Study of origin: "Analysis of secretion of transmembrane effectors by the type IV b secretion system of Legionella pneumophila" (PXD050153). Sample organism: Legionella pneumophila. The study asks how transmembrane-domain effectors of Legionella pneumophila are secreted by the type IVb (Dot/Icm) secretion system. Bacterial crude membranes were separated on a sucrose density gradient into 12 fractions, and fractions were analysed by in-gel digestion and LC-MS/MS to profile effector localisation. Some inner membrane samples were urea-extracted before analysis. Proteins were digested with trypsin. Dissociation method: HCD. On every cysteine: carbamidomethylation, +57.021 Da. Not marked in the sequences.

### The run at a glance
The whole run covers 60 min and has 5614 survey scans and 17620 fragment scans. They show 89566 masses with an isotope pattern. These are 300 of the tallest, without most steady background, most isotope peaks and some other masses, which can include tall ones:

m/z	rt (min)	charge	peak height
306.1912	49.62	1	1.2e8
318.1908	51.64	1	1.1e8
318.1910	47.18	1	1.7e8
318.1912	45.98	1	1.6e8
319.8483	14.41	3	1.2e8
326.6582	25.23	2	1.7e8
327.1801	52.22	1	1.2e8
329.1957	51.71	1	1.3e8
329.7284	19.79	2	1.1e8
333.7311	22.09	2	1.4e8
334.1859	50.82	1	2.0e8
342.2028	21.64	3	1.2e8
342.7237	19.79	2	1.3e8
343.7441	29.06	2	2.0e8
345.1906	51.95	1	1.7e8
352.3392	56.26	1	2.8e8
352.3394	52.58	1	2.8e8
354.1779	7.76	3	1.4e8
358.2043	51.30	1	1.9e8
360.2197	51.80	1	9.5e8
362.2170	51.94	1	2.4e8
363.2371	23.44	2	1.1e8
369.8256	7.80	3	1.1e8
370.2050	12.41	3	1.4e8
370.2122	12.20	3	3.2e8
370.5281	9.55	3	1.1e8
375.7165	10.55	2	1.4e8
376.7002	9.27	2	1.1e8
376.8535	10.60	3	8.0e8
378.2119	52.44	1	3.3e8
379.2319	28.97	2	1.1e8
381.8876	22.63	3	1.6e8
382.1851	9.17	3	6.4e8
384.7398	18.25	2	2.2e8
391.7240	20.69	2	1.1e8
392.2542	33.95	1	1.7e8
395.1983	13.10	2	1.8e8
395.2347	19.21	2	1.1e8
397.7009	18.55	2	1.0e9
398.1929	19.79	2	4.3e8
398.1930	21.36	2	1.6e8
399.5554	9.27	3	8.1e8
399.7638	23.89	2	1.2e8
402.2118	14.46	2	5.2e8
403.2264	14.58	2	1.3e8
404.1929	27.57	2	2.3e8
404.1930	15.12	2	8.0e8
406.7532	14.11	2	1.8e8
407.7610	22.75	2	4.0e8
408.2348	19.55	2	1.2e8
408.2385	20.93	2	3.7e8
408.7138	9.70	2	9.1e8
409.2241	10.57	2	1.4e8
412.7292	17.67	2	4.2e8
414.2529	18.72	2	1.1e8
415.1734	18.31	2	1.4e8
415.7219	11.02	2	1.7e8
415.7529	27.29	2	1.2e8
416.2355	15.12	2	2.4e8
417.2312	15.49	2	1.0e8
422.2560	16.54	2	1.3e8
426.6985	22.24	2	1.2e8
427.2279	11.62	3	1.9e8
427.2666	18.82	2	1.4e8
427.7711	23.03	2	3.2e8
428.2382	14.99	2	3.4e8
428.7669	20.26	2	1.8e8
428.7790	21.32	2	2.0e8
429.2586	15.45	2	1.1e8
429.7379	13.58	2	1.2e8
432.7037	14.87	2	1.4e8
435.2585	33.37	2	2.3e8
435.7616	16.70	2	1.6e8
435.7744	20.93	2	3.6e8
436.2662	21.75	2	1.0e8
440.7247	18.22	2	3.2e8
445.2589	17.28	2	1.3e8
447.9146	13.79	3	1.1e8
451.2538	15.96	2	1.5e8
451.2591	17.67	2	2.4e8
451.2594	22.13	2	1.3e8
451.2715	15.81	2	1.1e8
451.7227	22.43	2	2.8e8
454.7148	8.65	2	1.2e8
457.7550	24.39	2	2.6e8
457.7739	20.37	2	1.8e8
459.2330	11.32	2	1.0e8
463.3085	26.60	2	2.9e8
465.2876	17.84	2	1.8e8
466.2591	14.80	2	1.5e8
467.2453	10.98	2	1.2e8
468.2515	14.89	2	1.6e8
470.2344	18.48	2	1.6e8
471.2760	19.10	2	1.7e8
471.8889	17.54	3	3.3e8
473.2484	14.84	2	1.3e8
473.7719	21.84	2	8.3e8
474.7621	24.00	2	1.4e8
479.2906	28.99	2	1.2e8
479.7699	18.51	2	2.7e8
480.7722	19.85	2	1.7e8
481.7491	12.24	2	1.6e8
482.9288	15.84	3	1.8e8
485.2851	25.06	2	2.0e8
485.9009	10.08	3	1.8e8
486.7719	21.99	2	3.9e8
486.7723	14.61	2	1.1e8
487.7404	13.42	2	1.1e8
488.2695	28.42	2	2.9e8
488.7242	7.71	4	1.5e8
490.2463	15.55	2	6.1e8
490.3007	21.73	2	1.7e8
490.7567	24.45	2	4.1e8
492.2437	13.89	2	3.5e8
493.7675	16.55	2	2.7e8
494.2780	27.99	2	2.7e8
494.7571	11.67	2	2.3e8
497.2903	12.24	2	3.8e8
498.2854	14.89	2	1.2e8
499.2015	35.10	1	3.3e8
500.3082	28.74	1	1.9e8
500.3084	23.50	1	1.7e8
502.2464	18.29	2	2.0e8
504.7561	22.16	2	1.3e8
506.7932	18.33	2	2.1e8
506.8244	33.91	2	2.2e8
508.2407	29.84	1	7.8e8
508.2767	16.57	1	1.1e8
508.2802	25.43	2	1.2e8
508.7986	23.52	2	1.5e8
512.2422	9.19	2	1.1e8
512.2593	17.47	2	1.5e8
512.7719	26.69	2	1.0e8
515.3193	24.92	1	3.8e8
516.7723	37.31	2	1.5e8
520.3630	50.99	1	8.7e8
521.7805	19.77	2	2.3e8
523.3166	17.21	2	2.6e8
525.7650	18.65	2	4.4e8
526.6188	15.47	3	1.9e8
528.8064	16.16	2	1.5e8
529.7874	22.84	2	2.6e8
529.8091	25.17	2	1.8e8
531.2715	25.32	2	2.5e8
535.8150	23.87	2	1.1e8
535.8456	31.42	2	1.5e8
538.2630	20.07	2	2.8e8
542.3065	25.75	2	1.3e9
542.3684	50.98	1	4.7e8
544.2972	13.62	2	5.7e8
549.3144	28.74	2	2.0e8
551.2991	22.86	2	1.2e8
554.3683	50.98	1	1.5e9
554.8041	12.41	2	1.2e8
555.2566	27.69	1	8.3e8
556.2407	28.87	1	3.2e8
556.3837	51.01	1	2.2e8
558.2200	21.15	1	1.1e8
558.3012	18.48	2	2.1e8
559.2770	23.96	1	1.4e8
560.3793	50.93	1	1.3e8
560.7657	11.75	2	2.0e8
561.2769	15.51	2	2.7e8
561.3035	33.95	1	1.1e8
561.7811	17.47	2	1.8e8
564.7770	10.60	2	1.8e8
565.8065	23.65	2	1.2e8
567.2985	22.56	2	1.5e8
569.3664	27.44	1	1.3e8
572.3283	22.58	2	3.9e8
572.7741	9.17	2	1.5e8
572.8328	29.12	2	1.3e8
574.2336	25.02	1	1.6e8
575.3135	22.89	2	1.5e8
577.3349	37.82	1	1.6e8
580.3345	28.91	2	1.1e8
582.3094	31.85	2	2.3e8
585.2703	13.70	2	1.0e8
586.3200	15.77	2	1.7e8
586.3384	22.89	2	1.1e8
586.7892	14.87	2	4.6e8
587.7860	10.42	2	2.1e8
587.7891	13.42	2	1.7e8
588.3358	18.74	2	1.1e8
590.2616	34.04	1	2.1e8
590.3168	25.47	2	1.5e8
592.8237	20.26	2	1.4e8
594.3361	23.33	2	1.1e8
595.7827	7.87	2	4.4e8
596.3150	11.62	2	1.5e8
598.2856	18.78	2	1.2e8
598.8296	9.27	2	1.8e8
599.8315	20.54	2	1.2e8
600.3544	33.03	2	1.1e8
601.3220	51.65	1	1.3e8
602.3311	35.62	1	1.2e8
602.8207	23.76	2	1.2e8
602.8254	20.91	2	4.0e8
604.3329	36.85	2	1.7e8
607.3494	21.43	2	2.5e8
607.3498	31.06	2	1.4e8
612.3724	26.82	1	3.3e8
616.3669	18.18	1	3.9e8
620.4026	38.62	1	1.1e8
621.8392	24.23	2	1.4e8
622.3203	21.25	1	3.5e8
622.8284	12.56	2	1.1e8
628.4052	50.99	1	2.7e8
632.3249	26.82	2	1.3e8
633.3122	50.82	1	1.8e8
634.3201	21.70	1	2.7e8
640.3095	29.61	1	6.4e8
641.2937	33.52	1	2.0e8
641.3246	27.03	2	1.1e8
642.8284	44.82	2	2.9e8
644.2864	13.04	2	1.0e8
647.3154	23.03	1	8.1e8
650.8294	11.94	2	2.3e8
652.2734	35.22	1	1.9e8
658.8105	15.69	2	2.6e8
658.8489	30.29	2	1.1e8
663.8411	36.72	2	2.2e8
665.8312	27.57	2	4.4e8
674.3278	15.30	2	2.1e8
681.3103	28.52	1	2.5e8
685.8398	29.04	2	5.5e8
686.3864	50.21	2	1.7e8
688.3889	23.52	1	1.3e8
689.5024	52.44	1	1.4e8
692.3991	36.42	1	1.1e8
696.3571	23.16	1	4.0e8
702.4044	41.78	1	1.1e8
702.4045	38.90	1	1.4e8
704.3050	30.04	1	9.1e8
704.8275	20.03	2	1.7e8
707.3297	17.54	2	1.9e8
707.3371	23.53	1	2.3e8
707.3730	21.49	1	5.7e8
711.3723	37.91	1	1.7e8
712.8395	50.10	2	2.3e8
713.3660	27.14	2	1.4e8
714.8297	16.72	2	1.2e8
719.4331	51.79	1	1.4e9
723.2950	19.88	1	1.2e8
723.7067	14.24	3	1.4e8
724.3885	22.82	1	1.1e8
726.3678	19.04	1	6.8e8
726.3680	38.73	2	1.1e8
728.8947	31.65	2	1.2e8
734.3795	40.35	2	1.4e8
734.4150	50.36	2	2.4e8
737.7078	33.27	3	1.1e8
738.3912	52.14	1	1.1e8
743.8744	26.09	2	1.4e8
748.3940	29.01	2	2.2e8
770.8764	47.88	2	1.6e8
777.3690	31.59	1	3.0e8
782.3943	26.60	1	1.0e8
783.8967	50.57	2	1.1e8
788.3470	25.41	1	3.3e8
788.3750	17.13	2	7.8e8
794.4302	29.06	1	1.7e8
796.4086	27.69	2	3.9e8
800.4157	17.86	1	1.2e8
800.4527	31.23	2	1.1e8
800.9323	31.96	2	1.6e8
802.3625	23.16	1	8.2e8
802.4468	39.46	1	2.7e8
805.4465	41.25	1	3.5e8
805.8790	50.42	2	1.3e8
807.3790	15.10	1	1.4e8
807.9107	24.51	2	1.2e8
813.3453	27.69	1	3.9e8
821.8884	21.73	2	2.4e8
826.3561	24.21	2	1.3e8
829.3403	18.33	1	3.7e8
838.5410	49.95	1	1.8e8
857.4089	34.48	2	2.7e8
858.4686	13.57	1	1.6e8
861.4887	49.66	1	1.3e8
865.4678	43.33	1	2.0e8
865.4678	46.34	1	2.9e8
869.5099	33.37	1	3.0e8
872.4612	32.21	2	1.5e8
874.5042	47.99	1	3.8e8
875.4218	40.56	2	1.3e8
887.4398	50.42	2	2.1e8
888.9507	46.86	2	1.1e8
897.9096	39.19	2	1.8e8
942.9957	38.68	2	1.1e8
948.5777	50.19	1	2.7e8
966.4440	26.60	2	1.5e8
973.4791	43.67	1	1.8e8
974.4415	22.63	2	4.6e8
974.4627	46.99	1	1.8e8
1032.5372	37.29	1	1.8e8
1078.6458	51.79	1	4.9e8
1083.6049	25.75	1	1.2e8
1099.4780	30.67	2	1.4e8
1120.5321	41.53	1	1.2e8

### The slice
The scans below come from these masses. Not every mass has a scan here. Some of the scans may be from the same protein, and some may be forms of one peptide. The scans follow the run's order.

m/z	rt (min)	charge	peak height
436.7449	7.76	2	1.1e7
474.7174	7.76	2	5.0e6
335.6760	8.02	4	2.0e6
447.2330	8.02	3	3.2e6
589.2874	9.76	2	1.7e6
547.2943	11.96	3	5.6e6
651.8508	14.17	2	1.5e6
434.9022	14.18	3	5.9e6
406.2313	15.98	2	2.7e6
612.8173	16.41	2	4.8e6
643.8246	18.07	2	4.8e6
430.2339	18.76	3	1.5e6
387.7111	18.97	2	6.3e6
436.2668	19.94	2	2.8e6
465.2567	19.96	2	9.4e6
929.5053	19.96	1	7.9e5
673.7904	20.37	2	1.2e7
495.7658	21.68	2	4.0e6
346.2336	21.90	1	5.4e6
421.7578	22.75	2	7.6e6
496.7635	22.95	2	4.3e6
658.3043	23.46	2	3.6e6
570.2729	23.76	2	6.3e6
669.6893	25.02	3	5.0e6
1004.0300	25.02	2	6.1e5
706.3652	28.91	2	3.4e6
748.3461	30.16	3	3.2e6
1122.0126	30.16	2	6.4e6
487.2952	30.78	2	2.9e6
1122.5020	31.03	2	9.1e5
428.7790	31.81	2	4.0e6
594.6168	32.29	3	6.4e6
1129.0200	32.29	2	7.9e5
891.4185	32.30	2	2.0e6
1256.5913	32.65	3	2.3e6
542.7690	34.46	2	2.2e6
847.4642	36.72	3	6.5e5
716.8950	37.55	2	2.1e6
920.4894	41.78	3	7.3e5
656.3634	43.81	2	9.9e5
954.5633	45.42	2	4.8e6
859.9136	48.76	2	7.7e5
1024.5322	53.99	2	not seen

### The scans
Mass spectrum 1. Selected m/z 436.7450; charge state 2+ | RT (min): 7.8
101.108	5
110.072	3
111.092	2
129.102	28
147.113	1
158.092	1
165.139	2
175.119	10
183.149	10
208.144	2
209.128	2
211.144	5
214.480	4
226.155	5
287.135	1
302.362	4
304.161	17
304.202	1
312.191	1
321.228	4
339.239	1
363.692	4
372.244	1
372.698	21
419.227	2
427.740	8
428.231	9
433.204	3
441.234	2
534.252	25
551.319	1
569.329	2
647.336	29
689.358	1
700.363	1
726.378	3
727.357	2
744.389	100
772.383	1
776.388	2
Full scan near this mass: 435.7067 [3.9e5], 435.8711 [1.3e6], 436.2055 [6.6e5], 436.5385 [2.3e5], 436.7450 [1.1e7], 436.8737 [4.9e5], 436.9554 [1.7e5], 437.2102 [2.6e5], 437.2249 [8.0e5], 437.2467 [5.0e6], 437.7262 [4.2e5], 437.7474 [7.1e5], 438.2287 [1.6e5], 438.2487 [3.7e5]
Proposed peptides:
* KPLTEER	confident
Interpreted peaks:
101.11	a1
158.09	y1-NH3
175.12	y1
183.15	int PL-CO
208.14	b2-H2O
209.13	b2-NH3
211.14	int PL
226.16	b2
287.14	y2-NH3
304.16	y2
312.19	int PLT
321.23	b3-H2O
339.24	b3
363.69	y6-H2O^2
372.70	y6^2
427.74	parent-H2O^2
428.23	parent-NH3^2
433.20	y3
441.23	int PLTE
534.25	y4
551.32	b5-H2O
569.33	b5
647.34	y5
726.38	y6-H2O
727.36	y6-NH3
744.39	y6

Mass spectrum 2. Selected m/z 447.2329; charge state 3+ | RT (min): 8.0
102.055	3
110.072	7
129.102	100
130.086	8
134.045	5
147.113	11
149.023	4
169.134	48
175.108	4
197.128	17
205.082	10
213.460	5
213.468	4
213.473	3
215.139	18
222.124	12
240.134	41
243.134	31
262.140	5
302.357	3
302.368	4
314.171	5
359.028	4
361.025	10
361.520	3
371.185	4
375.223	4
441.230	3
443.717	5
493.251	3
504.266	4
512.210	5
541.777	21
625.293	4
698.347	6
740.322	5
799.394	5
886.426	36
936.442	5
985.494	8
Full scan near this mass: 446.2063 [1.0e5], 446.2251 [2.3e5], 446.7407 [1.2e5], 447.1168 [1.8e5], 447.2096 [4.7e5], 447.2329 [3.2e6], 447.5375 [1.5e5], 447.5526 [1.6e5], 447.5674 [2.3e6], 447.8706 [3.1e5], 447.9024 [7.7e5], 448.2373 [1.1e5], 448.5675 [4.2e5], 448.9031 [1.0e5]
Proposed peptides:
* EKPVSTGHELDK	confident
Interpreted peaks:
102.06	a1
110.07	Imm-H
129.10	y1-H2O
130.09	y1-NH3
147.11	y1
240.13	b2-H2O
262.14	y2
361.52	y10^3
375.22	y3
441.23	parent-H2O^3
443.72	y8^2
493.25	y9^2
504.27	y4
541.78	y10^2
698.35	y6
799.39	y7
886.43	y8
985.49	y9

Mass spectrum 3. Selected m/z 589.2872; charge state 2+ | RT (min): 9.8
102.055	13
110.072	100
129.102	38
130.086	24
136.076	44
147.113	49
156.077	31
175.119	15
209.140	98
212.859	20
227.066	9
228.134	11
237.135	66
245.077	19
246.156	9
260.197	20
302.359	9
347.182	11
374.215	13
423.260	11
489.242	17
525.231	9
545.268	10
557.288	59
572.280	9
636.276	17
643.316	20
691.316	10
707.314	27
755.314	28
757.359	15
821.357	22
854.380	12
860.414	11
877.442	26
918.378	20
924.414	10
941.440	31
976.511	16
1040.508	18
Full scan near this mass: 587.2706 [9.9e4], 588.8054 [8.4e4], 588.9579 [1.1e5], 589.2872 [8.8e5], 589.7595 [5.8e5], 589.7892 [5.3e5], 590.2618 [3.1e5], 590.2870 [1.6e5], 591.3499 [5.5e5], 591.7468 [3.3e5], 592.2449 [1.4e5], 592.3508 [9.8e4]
Proposed peptides:
* HVQNM(+15.99)EYIK	confident
Interpreted peaks:
102.06	Imm-E
110.07	Imm-H
129.10	y1-H2O
130.09	y1-NH3
136.08	Imm-Y
147.11	y1
209.14	a2
228.13	int VQ
237.14	b2
260.20	y2
347.18	b3-H2O
423.26	y3
557.29	parent-CH4SO^2
691.32	b6-CH4SO
755.31	b6
854.38	b7-CH4SO
877.44	y7-CH4SO
918.38	b7
924.41	y7-NH3
941.44	y7
976.51	y8-CH4SO
1040.51	y8

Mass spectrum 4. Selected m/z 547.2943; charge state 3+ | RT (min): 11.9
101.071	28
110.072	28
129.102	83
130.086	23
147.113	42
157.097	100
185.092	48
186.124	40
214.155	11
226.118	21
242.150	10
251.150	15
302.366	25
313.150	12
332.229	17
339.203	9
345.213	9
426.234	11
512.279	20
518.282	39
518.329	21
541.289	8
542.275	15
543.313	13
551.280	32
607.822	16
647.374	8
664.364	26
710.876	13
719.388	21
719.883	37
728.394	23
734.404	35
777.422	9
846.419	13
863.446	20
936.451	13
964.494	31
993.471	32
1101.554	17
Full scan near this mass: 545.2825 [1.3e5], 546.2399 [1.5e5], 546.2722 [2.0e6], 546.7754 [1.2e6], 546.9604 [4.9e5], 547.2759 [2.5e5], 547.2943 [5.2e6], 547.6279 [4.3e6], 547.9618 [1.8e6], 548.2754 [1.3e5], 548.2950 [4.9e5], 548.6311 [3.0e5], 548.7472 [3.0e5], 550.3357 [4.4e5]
Proposed peptides:
* SPQIIHTESESVGKK	confident
Interpreted peaks:
101.07	Imm-Q
110.07	Imm-H
129.10	y1-H2O
130.09	y1-NH3
147.11	y1
157.10	a2
185.09	b2
186.12	int GK
214.16	int QI-CO
226.12	int PQ
242.15	int QI
251.15	int IH
313.15	b3
332.23	y3
339.20	int PQI
426.23	b4
518.28	y14^3
518.33	y5
541.29	parent-H2O^3
542.28	y10-H2O^2
551.28	y10^2
607.82	y11^2
647.37	y6
664.36	y12^2
719.39	y13-H2O^2
719.88	y13-NH3^2
728.39	y13^2
734.40	y7
777.42	b7
846.42	y8-NH3
863.45	y8
964.49	y9
1101.55	y10

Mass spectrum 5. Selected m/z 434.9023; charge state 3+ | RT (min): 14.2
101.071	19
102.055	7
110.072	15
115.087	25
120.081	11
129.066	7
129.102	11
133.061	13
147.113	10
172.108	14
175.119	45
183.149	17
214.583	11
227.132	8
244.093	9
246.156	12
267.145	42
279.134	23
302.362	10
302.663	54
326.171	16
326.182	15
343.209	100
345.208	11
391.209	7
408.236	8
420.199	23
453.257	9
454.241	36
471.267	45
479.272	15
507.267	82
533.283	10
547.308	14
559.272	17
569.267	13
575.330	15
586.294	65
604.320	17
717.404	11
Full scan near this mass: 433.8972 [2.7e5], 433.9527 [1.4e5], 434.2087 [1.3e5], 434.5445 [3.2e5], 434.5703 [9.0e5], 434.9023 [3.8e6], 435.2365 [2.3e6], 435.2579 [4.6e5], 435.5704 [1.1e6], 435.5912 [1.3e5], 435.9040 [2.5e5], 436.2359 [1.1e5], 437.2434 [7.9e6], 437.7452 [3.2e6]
Proposed peptides:
* GAGHLAPIDQPAR	confident
Interpreted peaks:
101.07	a2
110.07	Imm-H
129.07	b2
172.11	y3^2
175.12	y1
244.09	int DQ
246.16	y2
302.66	b7^2
326.17	int PID
326.18	y3-NH3
343.21	y3
453.26	y4-H2O
454.24	y4-NH3
471.27	y4
479.27	a6
507.27	b6
569.27	y5-NH3
586.29	y5
604.32	b7
717.40	b8

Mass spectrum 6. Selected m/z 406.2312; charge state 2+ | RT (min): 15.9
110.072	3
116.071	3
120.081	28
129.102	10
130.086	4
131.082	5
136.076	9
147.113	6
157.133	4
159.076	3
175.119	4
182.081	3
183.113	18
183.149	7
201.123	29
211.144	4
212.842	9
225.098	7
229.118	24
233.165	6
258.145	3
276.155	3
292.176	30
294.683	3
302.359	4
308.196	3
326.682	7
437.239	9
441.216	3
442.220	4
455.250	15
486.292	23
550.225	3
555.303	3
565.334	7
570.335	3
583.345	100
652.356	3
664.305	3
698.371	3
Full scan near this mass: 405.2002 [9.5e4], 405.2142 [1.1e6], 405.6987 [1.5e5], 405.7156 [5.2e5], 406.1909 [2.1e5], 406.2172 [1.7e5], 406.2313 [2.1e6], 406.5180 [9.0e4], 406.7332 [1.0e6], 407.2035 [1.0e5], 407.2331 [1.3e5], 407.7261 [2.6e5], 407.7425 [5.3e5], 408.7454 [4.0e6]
Proposed peptides:
* IDPPLEK	probable
Interpreted peaks:
129.10	y1-H2O
130.09	y1-NH3
147.11	y1
183.15	int PL-CO
201.12	a2
211.14	int PL
229.12	b2
258.15	y2-H2O
276.16	y2
292.18	y5^2
308.20	int PPL
437.24	int PPLE
486.29	y4
565.33	y5-H2O
583.35	y5
698.37	y6

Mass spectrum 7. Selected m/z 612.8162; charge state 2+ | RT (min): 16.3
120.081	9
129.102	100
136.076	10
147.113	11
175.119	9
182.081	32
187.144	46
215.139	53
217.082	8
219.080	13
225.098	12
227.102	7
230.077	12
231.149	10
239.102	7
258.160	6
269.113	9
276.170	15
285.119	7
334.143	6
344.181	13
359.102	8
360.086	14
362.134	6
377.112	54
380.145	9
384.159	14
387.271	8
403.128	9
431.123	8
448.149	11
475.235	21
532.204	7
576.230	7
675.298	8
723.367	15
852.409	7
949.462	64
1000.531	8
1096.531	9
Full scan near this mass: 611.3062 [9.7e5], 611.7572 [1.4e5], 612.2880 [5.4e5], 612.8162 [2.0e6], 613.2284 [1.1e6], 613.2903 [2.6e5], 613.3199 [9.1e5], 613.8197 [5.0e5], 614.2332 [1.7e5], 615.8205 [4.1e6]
Proposed peptides:
* KFPEYGEVQK	confident
Interpreted peaks:
120.08	Imm-F
129.10	y1-H2O
136.08	Imm-Y
147.11	y1
258.16	b2-H2O
276.17	b2
475.24	y8^2
576.23	int PEYGE
675.30	int PEYGEV
723.37	y6
852.41	y7
949.46	y8
1096.53	y9

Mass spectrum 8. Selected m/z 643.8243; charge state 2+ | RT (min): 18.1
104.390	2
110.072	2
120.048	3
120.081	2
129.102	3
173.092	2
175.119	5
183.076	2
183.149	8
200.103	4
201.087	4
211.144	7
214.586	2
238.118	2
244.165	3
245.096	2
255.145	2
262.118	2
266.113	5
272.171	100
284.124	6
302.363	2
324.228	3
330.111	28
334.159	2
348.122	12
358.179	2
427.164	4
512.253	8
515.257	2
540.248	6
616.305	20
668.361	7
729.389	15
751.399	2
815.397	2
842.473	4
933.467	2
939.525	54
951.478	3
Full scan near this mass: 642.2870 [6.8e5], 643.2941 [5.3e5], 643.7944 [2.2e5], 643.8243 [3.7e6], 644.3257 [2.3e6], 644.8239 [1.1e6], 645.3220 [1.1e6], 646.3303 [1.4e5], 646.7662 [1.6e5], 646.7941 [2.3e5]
Proposed peptides:
* EAM(+15.99)PLITQDPR	confident
Interpreted peaks:
173.09	a2
175.12	y1
183.08	b2-H2O
183.15	int PL-CO
201.09	b2
211.14	int PL
245.10	int M(+15.99)P
255.15	y2-NH3
272.17	y2
284.12	b3-CH4SO
324.23	int PLI
330.11	b3-H2O
348.12	b3
358.18	int M(+15.99)PL
427.16	b4-H2O
515.26	y4
540.25	b5-H2O
616.31	y5
668.36	int PLITQD
729.39	y6
842.47	y7
939.53	y8
951.48	b9-CH4SO

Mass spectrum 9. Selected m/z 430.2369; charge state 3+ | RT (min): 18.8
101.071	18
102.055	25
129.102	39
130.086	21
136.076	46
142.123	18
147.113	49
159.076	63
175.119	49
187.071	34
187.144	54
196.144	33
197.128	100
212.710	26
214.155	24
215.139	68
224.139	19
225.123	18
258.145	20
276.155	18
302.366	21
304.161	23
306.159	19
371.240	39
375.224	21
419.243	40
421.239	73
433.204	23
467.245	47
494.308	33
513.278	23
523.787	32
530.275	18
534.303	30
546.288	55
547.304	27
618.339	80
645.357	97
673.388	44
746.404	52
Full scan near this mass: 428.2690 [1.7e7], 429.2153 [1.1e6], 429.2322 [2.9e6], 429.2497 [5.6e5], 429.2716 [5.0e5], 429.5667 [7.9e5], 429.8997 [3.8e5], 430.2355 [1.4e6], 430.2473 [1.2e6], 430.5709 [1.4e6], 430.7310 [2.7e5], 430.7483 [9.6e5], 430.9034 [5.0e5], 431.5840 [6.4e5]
Proposed peptides:
* ELIRPSSMVEK	confident
Interpreted peaks:
102.06	a1
129.10	y1-H2O
130.09	y1-NH3
147.11	y1
215.14	a2
225.12	b2-H2O
258.15	y2-H2O
276.16	y2
375.22	y3
467.25	y8^2
494.31	b4-H2O
523.79	y9^2

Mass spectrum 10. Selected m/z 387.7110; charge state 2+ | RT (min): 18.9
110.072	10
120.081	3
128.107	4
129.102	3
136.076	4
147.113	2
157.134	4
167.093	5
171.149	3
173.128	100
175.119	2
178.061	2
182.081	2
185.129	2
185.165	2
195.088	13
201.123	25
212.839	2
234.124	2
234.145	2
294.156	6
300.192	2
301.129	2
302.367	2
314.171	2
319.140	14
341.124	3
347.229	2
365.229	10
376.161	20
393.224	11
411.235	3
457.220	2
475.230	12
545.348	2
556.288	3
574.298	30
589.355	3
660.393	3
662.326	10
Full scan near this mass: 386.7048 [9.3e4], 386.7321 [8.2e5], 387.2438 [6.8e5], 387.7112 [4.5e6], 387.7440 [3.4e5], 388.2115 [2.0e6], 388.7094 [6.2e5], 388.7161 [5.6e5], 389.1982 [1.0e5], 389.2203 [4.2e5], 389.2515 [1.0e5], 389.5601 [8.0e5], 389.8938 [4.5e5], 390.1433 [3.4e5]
Proposed peptides:
* SIVVGHY	confident
Interpreted peaks:
110.07	Imm-H
136.08	Imm-Y
167.09	int GH-CO
173.13	a2
182.08	y1
195.09	int GH
201.12	b2
294.16	int VGH
300.19	b3
301.13	y2-H2O
319.14	y2
376.16	y3
393.22	int VVGH
457.22	y4-H2O
475.23	y4
574.30	y5

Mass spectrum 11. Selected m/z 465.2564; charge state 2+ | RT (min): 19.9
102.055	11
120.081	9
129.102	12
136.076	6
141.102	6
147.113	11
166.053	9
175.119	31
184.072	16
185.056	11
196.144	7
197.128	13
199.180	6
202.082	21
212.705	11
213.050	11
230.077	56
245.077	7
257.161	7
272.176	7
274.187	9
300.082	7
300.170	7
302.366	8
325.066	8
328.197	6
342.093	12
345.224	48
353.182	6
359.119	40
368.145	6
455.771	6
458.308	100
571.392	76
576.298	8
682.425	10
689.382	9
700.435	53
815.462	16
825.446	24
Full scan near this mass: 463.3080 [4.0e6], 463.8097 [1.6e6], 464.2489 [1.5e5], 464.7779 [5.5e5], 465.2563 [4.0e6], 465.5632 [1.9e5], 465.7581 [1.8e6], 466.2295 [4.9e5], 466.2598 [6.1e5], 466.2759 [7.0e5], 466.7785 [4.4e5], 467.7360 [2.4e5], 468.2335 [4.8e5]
Proposed peptides:
* NDEIIAVR	confident
Interpreted peaks:
102.06	Imm-E
175.12	y1
202.08	a2
213.05	b2-NH3
230.08	b2
245.08	int DE
257.16	y2-NH3
274.19	y2
328.20	y3-NH3
342.09	b3-NH3
345.22	y3
359.12	b3
458.31	y4
571.39	y5
682.43	y6-H2O
700.44	y6
815.46	y7

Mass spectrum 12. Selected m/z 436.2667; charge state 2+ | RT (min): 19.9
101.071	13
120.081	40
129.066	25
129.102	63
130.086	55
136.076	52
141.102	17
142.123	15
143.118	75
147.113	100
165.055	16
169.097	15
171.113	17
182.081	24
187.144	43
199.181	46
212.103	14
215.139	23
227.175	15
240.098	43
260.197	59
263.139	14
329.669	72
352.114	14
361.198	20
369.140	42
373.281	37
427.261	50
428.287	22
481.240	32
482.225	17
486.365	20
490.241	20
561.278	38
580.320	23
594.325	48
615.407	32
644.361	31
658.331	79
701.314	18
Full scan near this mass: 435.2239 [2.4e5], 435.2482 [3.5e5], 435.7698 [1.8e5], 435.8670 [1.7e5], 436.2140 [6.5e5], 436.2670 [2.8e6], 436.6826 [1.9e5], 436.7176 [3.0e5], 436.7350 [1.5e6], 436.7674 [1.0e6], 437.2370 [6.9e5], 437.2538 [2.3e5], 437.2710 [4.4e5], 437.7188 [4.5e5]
Proposed peptides:
* QQELLIK	confident
Interpreted peaks:
101.07	a1
129.10	y1-H2O
130.09	y1-NH3
147.11	y1
240.10	b2-NH3
260.20	y2
369.14	b3-NH3
373.28	y3
427.26	parent-H2O^2
481.24	b4-H2O
482.23	b4-NH3
486.37	y4
594.33	b5-H2O
615.41	y5

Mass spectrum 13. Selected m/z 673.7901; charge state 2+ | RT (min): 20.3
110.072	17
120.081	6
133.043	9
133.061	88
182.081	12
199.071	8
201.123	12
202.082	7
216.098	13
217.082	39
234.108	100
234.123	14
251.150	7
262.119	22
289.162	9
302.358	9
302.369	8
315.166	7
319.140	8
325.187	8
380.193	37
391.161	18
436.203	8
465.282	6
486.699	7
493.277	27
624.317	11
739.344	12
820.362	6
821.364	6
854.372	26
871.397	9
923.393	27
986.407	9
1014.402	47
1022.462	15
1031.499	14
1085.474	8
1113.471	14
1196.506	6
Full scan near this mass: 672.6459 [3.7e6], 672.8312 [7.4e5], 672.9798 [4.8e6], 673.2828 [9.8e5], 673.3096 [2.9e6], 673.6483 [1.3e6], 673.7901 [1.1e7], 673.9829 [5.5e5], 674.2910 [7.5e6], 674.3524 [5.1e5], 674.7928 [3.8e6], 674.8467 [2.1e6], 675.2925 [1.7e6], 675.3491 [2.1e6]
Proposed peptides:
* IEHLMDDCVTN	confident
Interpreted peaks:
110.07	Imm-H
133.04	Imm-C(cam)
133.06	y1
201.12	int VT
216.10	y2-H2O
217.08	y2-NH3
234.11	y2
251.15	int HL
315.17	y3-H2O
380.19	b3
465.28	a4
493.28	b4
624.32	b5
739.34	b6
854.37	b7
986.41	a8
1014.40	b8
1085.47	a9
1113.47	b9
1196.51	b10-H2O

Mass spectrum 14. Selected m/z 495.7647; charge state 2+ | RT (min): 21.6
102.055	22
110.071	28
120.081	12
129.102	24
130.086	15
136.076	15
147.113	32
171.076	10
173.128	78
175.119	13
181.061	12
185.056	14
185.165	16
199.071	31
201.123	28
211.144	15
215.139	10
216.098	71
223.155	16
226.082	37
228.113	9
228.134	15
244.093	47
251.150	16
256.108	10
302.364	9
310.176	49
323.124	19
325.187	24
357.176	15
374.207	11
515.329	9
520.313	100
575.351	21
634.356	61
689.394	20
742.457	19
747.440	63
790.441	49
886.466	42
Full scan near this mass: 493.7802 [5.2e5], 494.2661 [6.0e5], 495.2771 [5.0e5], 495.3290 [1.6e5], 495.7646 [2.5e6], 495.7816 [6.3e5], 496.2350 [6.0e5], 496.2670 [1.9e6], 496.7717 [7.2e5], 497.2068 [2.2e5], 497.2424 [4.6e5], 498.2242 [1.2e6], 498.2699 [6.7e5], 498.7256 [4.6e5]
Proposed peptides:
* NELNPLYK	confident
Interpreted peaks:
102.06	Imm-E
129.10	y1-H2O
130.09	y1-NH3
136.08	Imm-Y
147.11	y1
211.14	int PL
216.10	a2
226.08	b2-H2O
228.13	int LN
244.09	b2
310.18	y2
325.19	int LNP
357.18	b3
374.21	int PLY
520.31	y4
634.36	y5
747.44	y6

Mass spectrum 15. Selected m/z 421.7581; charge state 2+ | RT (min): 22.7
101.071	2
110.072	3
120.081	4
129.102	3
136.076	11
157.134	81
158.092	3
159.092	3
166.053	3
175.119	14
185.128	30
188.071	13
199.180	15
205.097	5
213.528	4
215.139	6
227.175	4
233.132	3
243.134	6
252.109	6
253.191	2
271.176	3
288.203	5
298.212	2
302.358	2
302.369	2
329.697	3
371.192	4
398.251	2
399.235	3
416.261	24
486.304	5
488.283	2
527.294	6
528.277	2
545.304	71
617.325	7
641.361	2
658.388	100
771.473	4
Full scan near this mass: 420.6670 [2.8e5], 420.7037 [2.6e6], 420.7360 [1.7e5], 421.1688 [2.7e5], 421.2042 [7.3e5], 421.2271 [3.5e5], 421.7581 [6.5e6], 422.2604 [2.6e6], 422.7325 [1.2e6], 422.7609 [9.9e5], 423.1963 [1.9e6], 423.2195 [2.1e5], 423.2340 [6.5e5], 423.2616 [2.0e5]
Proposed peptides:
* ALIEQLR	confident
Interpreted peaks:
101.07	Imm-Q
157.13	a2
158.09	y1-NH3
175.12	y1
185.13	b2
199.18	int LI-CO
215.14	int IE-CO
227.18	int LI
243.13	int IE
271.18	y2-NH3
288.20	y2
298.21	b3
329.70	y5^2
371.19	int IEQ
398.25	y3-H2O
399.24	y3-NH3
416.26	y3
527.29	y4-H2O
528.28	y4-NH3
545.30	y4
641.36	y5-NH3
658.39	y5
771.47	y6

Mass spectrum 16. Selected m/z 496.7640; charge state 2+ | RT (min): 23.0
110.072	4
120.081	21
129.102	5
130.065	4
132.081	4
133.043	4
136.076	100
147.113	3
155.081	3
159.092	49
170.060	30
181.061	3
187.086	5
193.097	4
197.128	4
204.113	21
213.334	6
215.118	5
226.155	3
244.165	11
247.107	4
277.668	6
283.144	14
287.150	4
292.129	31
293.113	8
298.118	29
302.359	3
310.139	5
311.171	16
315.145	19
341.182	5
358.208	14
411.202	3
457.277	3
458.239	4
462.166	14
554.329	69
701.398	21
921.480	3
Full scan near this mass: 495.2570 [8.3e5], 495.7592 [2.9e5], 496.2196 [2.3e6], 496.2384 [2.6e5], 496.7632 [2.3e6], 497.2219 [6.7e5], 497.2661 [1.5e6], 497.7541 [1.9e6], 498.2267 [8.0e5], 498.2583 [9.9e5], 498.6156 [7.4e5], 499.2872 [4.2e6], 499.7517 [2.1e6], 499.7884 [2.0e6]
Proposed peptides:
* AGYFPVNPK	confident
Interpreted peaks:
120.08	Imm-F
129.10	y1-H2O
136.08	Imm-Y
147.11	y1
197.13	int PV
226.16	y2-H2O
244.17	y2
277.67	y5^2
292.13	b3
311.17	int PVN
341.18	y3-NH3
358.21	y3
457.28	y4
458.24	int FPVN
554.33	y5
701.40	y6
921.48	y8

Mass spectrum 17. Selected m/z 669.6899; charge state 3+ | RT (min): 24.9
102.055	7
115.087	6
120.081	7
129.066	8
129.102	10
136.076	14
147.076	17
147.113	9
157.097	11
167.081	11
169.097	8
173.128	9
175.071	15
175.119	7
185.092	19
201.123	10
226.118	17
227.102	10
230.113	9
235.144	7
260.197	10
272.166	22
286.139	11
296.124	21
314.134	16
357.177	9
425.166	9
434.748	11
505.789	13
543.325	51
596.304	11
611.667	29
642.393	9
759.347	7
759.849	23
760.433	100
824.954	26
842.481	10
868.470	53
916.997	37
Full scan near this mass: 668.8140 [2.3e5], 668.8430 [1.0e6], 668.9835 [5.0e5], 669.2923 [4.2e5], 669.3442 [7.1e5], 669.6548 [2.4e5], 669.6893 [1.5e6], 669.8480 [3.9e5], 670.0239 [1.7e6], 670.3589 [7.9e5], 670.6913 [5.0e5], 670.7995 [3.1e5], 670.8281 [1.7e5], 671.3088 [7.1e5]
Proposed peptides:
* SSPSEPLRPSTPEVPAISR	probable
Interpreted peaks:
102.06	Imm-E
147.08	a2
157.10	int SP-CO
167.08	int SP-H2O
169.10	int PA
173.13	int IS-CO
175.07	b2
175.12	y1
185.09	int SP
201.12	int IS
227.10	int EP
272.17	y5^2
286.14	int PST
296.12	int PSE-H2O
314.13	int PSE
434.75	y8^2
543.33	y5
611.67	y17^3
642.39	y6
760.43	y14^2
824.95	y15^2
868.47	y16^2
917.00	y17^2

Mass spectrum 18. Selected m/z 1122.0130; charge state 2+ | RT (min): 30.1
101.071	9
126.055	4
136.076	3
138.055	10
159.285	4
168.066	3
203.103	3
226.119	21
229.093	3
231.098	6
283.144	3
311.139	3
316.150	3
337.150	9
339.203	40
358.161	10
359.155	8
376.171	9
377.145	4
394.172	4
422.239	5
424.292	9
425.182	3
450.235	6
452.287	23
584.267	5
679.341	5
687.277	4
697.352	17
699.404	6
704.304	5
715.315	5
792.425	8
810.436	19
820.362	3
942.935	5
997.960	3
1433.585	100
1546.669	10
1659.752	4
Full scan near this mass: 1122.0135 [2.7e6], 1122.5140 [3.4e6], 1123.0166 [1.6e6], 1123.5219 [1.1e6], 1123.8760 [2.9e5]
Proposed peptides:
* TEQPQLIPEEEECELNER	probable
Interpreted peaks:
101.07	Imm-Q
203.10	a2
226.12	int QP
231.10	b2
339.20	int PQL
359.16	b3
452.29	int PQLI
584.27	b5
679.34	b6-H2O
697.35	b6
792.43	b7-H2O
810.44	b7
820.36	y6
942.94	y15^2
997.96	y16-H2O^2
1433.59	y11
1546.67	y12
1659.75	y13

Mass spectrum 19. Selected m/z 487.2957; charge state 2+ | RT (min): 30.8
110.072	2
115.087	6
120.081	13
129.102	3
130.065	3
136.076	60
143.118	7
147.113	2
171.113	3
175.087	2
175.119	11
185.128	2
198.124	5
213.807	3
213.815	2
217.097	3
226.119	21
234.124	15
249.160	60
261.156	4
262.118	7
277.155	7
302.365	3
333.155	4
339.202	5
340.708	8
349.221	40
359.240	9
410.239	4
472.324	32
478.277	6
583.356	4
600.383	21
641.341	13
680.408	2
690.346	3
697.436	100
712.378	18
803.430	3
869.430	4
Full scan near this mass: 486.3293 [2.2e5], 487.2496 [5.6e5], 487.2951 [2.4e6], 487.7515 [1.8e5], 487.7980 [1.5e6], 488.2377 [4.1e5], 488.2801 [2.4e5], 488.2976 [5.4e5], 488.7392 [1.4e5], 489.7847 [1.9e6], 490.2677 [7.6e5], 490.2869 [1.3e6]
Proposed peptides:
* YLPQLAIR	probable
Interpreted peaks:
136.08	Imm-Y
175.12	y1
185.13	int LA
198.12	int PQ-CO
226.12	int PQ
249.16	a2
277.16	b2
339.20	int LPQ
340.71	y6-NH3^2
349.22	y6^2
359.24	y3
410.24	int PQLA
472.32	y4
583.36	y5-NH3
600.38	y5
680.41	y6-NH3
697.44	y6

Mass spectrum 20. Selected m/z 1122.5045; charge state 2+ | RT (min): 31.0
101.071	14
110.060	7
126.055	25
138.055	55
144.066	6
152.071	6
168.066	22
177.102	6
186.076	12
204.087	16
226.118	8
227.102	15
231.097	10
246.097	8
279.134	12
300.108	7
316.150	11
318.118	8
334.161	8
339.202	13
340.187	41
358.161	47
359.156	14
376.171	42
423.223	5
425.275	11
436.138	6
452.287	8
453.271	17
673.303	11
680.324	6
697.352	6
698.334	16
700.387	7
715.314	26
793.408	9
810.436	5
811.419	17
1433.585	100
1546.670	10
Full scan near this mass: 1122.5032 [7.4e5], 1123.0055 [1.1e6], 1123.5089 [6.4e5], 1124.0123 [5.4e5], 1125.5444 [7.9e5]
Compared with scan 18, the neutral mass is about 0.98 Da heavier. The peaks in common include scan 18's b2, b3, y11 and y12. Shifted by that mass: that scan's b6 to 698.33, b7 to 811.42.
Proposed peptides:
* TEQPQ(+0.98)LIPEEEECELNER	possible
Interpreted peaks:
101.07	Imm-Q
231.10	b2
340.19	int PQ(+0.98)L
359.16	b3
453.27	int PQ(+0.98)LI
680.32	b6-H2O
698.33	b6
793.41	b7-H2O
811.42	b7
1433.59	y11
1546.67	y12

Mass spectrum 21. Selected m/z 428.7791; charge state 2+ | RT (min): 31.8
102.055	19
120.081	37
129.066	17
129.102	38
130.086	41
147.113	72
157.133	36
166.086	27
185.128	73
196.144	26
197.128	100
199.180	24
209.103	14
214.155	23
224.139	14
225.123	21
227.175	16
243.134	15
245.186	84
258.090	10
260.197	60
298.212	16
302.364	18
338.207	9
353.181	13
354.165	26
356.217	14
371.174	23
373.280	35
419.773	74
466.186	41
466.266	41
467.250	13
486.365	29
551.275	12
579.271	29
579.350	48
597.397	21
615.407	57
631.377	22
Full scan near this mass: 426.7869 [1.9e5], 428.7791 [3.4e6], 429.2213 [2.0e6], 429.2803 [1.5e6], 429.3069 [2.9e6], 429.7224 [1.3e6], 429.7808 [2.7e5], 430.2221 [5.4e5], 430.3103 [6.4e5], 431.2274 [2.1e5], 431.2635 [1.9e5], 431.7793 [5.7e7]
Proposed peptides:
* QIELLLK	confident
Interpreted peaks:
102.06	Imm-E
129.10	y1-H2O
130.09	y1-NH3
147.11	y1
199.18	int LL-CO
214.16	a2
224.14	b2-H2O
225.12	b2-NH3
227.18	int LL
243.13	int IE
260.20	y2
338.21	int IEL-H2O
353.18	b3-H2O
354.17	b3-NH3
356.22	int IEL
373.28	y3
419.77	parent-H2O^2
466.27	b4-H2O
467.25	b4-NH3
486.37	y4
579.35	b5-H2O
597.40	y5-H2O
615.41	y5

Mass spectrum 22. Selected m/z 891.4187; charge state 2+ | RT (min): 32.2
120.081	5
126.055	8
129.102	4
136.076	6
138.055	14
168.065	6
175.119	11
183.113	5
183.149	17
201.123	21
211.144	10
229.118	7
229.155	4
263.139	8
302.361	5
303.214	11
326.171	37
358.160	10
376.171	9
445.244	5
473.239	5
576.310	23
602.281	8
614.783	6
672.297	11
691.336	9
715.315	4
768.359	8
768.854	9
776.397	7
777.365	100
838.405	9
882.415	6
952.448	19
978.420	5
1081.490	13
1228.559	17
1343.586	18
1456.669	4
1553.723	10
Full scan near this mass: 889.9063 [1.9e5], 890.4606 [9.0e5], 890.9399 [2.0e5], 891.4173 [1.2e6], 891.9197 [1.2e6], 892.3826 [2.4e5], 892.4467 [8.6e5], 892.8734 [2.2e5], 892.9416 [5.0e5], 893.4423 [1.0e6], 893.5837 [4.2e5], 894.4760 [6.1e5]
Proposed peptides:
* EVPLDFENFDGSEKR	confident
Interpreted peaks:
120.08	Imm-F
175.12	y1
183.15	int PL-CO
201.12	a2
211.14	int PL
229.12	b2
303.21	y2
326.17	b3
473.24	int PLDF
576.31	y5
602.28	int PLDFE
614.78	y10^2
672.30	y11^2
691.34	y6
768.36	y13-H2O^2
768.85	y13-NH3^2
777.37	y13^2
838.41	y7
882.42	parent-H2O^2
952.45	y8
1081.49	y9
1228.56	y10
1343.59	y11
1456.67	y12
1553.72	y13

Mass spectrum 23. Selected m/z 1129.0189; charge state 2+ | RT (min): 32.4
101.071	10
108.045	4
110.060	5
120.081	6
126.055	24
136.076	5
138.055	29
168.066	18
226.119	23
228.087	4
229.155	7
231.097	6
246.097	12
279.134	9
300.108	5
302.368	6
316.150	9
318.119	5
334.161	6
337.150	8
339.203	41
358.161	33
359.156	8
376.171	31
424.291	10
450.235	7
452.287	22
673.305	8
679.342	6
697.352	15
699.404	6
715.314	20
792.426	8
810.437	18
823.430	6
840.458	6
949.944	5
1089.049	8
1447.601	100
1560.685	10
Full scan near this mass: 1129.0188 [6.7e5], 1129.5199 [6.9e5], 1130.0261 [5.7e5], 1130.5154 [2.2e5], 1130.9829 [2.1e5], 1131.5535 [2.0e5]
Proposed peptides:
* TEQPQLIPEEEECELNE(+14.02)R	unlikely
* TEQPQLIPEE(+14.02)EECELNER	unlikely
* TEQPQLIPEEE(+14.02)ECELNER	unlikely
* TEQPQLIPEEEE(+14.02)CELNER	unlikely
Too few site-determining ions to place the modification firmly.
Interpreted peaks, assuming the first:
101.07	Imm-Q
231.10	b2
339.20	int PQL
359.16	b3
452.29	int PQLI
679.34	b6-H2O
697.35	b6
792.43	b7-H2O
810.44	b7
949.94	y15^2
1447.60	y11
1560.69	y12

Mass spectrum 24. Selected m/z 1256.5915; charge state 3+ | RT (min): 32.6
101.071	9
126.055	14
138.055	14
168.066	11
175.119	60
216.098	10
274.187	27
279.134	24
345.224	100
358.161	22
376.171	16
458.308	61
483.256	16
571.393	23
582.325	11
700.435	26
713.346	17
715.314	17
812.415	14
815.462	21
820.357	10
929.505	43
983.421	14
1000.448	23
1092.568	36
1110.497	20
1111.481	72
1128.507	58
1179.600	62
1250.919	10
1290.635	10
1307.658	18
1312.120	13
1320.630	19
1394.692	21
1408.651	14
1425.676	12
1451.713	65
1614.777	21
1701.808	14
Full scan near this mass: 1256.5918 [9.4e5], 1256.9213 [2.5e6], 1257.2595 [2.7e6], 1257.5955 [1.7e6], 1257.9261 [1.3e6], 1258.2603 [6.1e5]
Against scan 11, this peptide measures about 2838.25 Da heavier. Recurring here: that scan's y1, y2, y3, y4, y5, y6 and y7.
Proposed peptides:
* QSLNQEHYQPSLGQVENNSYGSQSYNDEIIAVR	confident
Interpreted peaks:
101.07	a1
175.12	y1
216.10	b2
274.19	y2
345.22	y3
358.16	int DEI
458.31	y4
483.26	int PSLGQ
571.39	y5
582.33	int PSLGQV
700.44	y6
713.35	b12^2
815.46	y7
820.36	b7-NH3
929.51	y8
983.42	b8-NH3
1000.45	b8
1092.57	y9
1110.50	b9-H2O
1111.48	b9-NH3
1128.51	b9
1179.60	y10
1250.92	parent-NH3^3
1290.64	y11-NH3
1307.66	y11
1312.12	y24-NH3^2
1320.63	y24^2
1394.69	y12
1408.65	b12-NH3
1425.68	b12
1451.71	y13
1614.78	y14
1701.81	y15

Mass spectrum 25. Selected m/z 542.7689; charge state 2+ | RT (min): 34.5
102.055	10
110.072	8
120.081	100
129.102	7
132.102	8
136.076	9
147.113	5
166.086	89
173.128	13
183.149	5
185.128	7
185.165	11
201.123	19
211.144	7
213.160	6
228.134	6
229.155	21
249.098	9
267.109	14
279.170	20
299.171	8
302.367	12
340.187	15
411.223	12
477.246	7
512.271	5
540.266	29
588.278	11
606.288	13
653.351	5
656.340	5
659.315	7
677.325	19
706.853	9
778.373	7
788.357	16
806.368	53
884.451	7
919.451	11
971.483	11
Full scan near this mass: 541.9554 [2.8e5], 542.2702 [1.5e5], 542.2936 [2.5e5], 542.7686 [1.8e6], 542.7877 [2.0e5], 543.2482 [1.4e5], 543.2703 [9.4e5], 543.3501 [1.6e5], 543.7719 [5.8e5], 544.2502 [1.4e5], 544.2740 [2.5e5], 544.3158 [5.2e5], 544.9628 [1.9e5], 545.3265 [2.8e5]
Proposed peptides:
* EHPLEAELF	confident
Interpreted peaks:
102.06	a1
110.07	Imm-H
120.08	Imm-F
166.09	y1
183.15	int PL-CO
211.14	int PL
249.10	b2-H2O
267.11	b2
279.17	y2
340.19	int PLE
411.22	int PLEA
477.25	b4
540.27	int PLEAE
588.28	b5-H2O
606.29	b5
653.35	int PLEAEL
659.32	b6-H2O
677.33	b6
778.37	a7
788.36	b7-H2O
806.37	b7
919.45	b8

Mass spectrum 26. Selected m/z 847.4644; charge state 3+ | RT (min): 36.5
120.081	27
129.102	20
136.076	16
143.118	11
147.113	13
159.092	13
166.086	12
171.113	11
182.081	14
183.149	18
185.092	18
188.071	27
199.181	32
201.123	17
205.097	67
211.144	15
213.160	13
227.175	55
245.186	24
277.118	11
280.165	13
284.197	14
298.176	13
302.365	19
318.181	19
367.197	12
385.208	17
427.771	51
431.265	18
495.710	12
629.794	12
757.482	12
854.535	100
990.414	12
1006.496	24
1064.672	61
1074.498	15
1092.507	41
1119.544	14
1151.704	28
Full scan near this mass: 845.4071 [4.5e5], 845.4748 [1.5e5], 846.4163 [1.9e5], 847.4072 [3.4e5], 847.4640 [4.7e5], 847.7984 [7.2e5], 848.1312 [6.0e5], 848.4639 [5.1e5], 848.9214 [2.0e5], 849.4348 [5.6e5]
Proposed peptides:
* LSNPQHQESAPSISPLPPSSILLK	probable
Interpreted peaks:
129.10	y1-H2O
147.11	y1
201.12	b2
280.17	int PSI-H2O
298.18	int PSI
385.21	int PSIS
427.77	y8^2
629.79	b12-H2O^2
757.48	y7
854.54	y8
1064.67	y10
1074.50	b10-H2O
1092.51	b10
1151.70	y11

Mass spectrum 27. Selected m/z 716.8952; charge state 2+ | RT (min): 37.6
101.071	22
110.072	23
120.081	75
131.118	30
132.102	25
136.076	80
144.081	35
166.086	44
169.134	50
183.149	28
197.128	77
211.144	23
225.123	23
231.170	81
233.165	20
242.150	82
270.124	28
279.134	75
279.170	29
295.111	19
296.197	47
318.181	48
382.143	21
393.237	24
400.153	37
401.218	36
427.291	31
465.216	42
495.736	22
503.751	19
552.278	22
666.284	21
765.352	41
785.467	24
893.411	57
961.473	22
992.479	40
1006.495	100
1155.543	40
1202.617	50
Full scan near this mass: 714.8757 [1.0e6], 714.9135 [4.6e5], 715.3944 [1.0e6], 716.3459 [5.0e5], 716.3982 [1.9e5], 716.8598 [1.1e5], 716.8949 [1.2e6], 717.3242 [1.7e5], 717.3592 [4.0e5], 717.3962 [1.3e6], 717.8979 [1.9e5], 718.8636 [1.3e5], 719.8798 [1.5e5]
Proposed peptides:
* LQVDNGHEIPVVL	confident
Interpreted peaks:
101.07	Imm-Q
110.07	Imm-H
132.10	y1
225.12	b2-NH3
231.17	y2
242.15	b2
296.20	int PVV
427.29	y4
503.75	b9^2
552.28	b10^2
893.41	b8
1006.50	b9
1202.62	b11

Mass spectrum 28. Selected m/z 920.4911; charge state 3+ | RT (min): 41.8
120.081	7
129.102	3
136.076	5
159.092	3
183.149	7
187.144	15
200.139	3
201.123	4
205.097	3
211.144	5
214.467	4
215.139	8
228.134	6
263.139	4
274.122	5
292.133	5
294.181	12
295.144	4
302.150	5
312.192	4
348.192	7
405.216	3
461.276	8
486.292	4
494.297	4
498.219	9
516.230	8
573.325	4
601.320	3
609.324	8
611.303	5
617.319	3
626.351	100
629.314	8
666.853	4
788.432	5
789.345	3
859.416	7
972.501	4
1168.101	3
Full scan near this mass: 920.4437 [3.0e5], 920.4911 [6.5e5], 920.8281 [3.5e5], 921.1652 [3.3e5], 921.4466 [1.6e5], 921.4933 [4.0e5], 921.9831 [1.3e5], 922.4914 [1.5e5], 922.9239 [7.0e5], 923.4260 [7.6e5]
Proposed peptides:
* TIPLTVELM(+15.99)HPAQVIQIGNDSPIEK	probable
Interpreted peaks:
129.10	y1-H2O
187.14	a2
215.14	b2
294.18	b3-H2O
312.19	b3
486.29	y4
573.33	y5
859.42	y8
972.50	y9
1168.10	y21^2

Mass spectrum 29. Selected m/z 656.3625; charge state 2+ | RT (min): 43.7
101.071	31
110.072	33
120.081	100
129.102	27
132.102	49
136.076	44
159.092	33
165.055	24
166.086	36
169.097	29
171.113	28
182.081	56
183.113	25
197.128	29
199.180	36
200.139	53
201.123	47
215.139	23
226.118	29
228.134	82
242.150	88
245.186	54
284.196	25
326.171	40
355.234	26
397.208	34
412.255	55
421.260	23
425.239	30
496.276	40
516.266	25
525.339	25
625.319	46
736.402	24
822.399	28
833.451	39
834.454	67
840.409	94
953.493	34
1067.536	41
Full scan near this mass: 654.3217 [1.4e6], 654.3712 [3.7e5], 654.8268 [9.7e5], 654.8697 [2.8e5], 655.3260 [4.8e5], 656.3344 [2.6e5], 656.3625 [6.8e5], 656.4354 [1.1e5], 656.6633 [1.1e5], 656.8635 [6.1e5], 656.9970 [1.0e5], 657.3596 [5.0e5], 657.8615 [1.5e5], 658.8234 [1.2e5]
Proposed peptides:
* APVEVESQLNLL	confident
Interpreted peaks:
101.07	Imm-Q
132.10	y1
169.10	b2
245.19	y2
326.17	int PVE
397.21	b4
425.24	int PVEV
496.28	b5
625.32	b6
822.40	b8-H2O
840.41	b8
953.49	b9
1067.54	b10

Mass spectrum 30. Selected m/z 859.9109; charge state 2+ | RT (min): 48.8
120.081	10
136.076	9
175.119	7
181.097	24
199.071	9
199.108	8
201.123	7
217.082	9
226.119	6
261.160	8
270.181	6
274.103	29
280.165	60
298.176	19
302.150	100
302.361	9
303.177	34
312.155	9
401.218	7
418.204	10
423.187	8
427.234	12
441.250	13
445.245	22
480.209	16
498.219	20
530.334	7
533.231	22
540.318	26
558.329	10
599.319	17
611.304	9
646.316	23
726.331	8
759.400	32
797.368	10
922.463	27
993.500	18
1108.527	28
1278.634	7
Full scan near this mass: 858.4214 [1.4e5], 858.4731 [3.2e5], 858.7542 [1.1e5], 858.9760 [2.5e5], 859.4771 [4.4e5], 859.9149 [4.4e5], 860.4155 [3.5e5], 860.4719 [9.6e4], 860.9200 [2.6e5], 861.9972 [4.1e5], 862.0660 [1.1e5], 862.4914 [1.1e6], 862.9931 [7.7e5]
Proposed peptides:
* (-17.03)-QLSEGLDAYLLDDQR	probable
Interpreted peaks:
136.08	Imm-Y
175.12	y1
199.07	int SE-H2O
201.12	int LS
217.08	int SE
274.10	int SEG
303.18	y2
312.16	b3
418.20	y3
423.19	b4-H2O
480.21	b5-H2O
498.22	b5
533.23	y4
611.30	b6
646.32	y5
726.33	b7
759.40	y6
797.37	b8
922.46	y7
993.50	y8
1108.53	y9
1278.63	y11

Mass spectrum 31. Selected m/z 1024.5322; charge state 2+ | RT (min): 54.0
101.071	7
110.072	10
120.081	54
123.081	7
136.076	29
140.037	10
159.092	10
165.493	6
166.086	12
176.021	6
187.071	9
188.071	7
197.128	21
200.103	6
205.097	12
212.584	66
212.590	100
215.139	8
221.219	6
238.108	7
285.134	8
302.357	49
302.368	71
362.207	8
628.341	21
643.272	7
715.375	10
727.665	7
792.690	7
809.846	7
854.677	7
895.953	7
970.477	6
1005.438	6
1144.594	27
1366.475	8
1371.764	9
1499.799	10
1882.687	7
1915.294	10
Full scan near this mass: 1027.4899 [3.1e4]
Proposed peptides: not identified

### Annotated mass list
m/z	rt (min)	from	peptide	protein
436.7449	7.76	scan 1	KPLTEER	Cell division protein ZipA (A0AAN5PGL8)
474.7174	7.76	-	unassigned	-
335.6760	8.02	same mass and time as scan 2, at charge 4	EKPVSTGHELDK	lepA
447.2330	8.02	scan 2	EKPVSTGHELDK	lepA
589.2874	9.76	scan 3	HVQNM(+15.99)EYIK	lepA
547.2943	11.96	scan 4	SPQIIHTESESVGKK	lepA
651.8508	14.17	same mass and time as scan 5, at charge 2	GAGHLAPIDQPAR	S10 family peptidase (A0AAN5PF36)
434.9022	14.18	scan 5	GAGHLAPIDQPAR	S10 family peptidase (A0AAN5PF36)
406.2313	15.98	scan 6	IDPPLEK	lepA
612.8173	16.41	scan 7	KFPEYGEVQK	lepA
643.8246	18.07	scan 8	EAM(+15.99)PLITQDPR	lepA
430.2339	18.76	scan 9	ELIRPSSMVEK	lepA
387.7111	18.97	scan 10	SIVVGHY	lepA
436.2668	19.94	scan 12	QQELLIK	lepA
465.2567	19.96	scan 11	NDEIIAVR	Cell division protein ZipA (A0AAN5PGL8)
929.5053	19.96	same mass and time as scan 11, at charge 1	NDEIIAVR	Cell division protein ZipA (A0AAN5PGL8)
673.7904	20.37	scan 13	IEHLMDDCVTN	Cell division protein ZipA (A0AAN5PGL8)
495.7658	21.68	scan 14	NELNPLYK	lepA
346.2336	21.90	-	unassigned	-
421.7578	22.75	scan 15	ALIEQLR	lepA
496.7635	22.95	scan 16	AGYFPVNPK	S10 family peptidase (A0AAN5PF36)
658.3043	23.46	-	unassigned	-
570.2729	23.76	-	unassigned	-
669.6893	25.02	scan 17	SSPSEPLRPSTPEVPAISR	lepA
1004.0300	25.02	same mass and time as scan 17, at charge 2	SSPSEPLRPSTPEVPAISR	lepA
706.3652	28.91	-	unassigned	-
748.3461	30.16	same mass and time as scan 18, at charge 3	TEQPQLIPEEEECELNER	Cell division protein ZipA (A0AAN5PGL8)
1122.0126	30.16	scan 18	TEQPQLIPEEEECELNER	Cell division protein ZipA (A0AAN5PGL8)
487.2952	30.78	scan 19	YLPQLAIR	S10 family peptidase (A0AAN5PF36)
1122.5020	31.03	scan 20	TEQPQ(+0.98)LIPEEEECELNER (uncertain)	Cell division protein ZipA (A0AAN5PGL8), if the peptide is right
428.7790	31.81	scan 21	QIELLLK	lepA
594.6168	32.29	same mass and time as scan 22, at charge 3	EVPLDFENFDGSEKR	Cell division protein ZipA (A0AAN5PGL8)
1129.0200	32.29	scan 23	TEQPQLIPEEEECELNE(+14.02)R (only a guess)	Cell division protein ZipA (A0AAN5PGL8), if the peptide is right
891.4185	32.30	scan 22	EVPLDFENFDGSEKR	Cell division protein ZipA (A0AAN5PGL8)
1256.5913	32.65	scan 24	QSLNQEHYQPSLGQVENNSYGSQSYNDEIIAVR	Cell division protein ZipA (A0AAN5PGL8)
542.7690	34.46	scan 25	EHPLEAELF	lepA
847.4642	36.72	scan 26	LSNPQHQESAPSISPLPPSSILLK	lepA
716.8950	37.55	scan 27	LQVDNGHEIPVVL	lepA
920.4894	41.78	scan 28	TIPLTVELM(+15.99)HPAQVIQIGNDSPIEK	lepA
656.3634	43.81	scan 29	APVEVESQLNLL	lepA
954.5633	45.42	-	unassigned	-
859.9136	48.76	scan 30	(-17.03)-QLSEGLDAYLLDDQR	Cell division protein ZipA (A0AAN5PGL8)
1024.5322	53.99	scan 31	unassigned	-

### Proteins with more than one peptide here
- Scans 1, 11, 13, 18, 22, 24 and 30: 7 peptides of Cell division protein ZipA (JBJ86_00580, A0AAN5PGL8). These scans cover residues 30-62, 67-81, 91-108, 218-239 and 249-259 of its 259 residues. Scans 20 and 23 may belong here too.
- Scans 2, 3, 4, 6, 7, 8, 9, 10, 12, 14, 15, 17, 21, 25, 26, 27, 28 and 29: 18 peptides of Effector protein A (lepA, Q6X1Y8). These scans cover residues 38-49, 102-109, 130-146, 243-249, 346-352, 512-518, 564-570, 578-602, 667-679, 684-698, 712-722, 808-826, 885-920, 927-935, 1042-1050 and 1075-1085 of its 1151 residues.
- Scans 5, 16 and 19: 3 peptides of S10 family peptidase (JBJ86_03725, A0AAN5PF36). These scans cover residues 40-48, 170-177 and 396-408 of its 423 residues.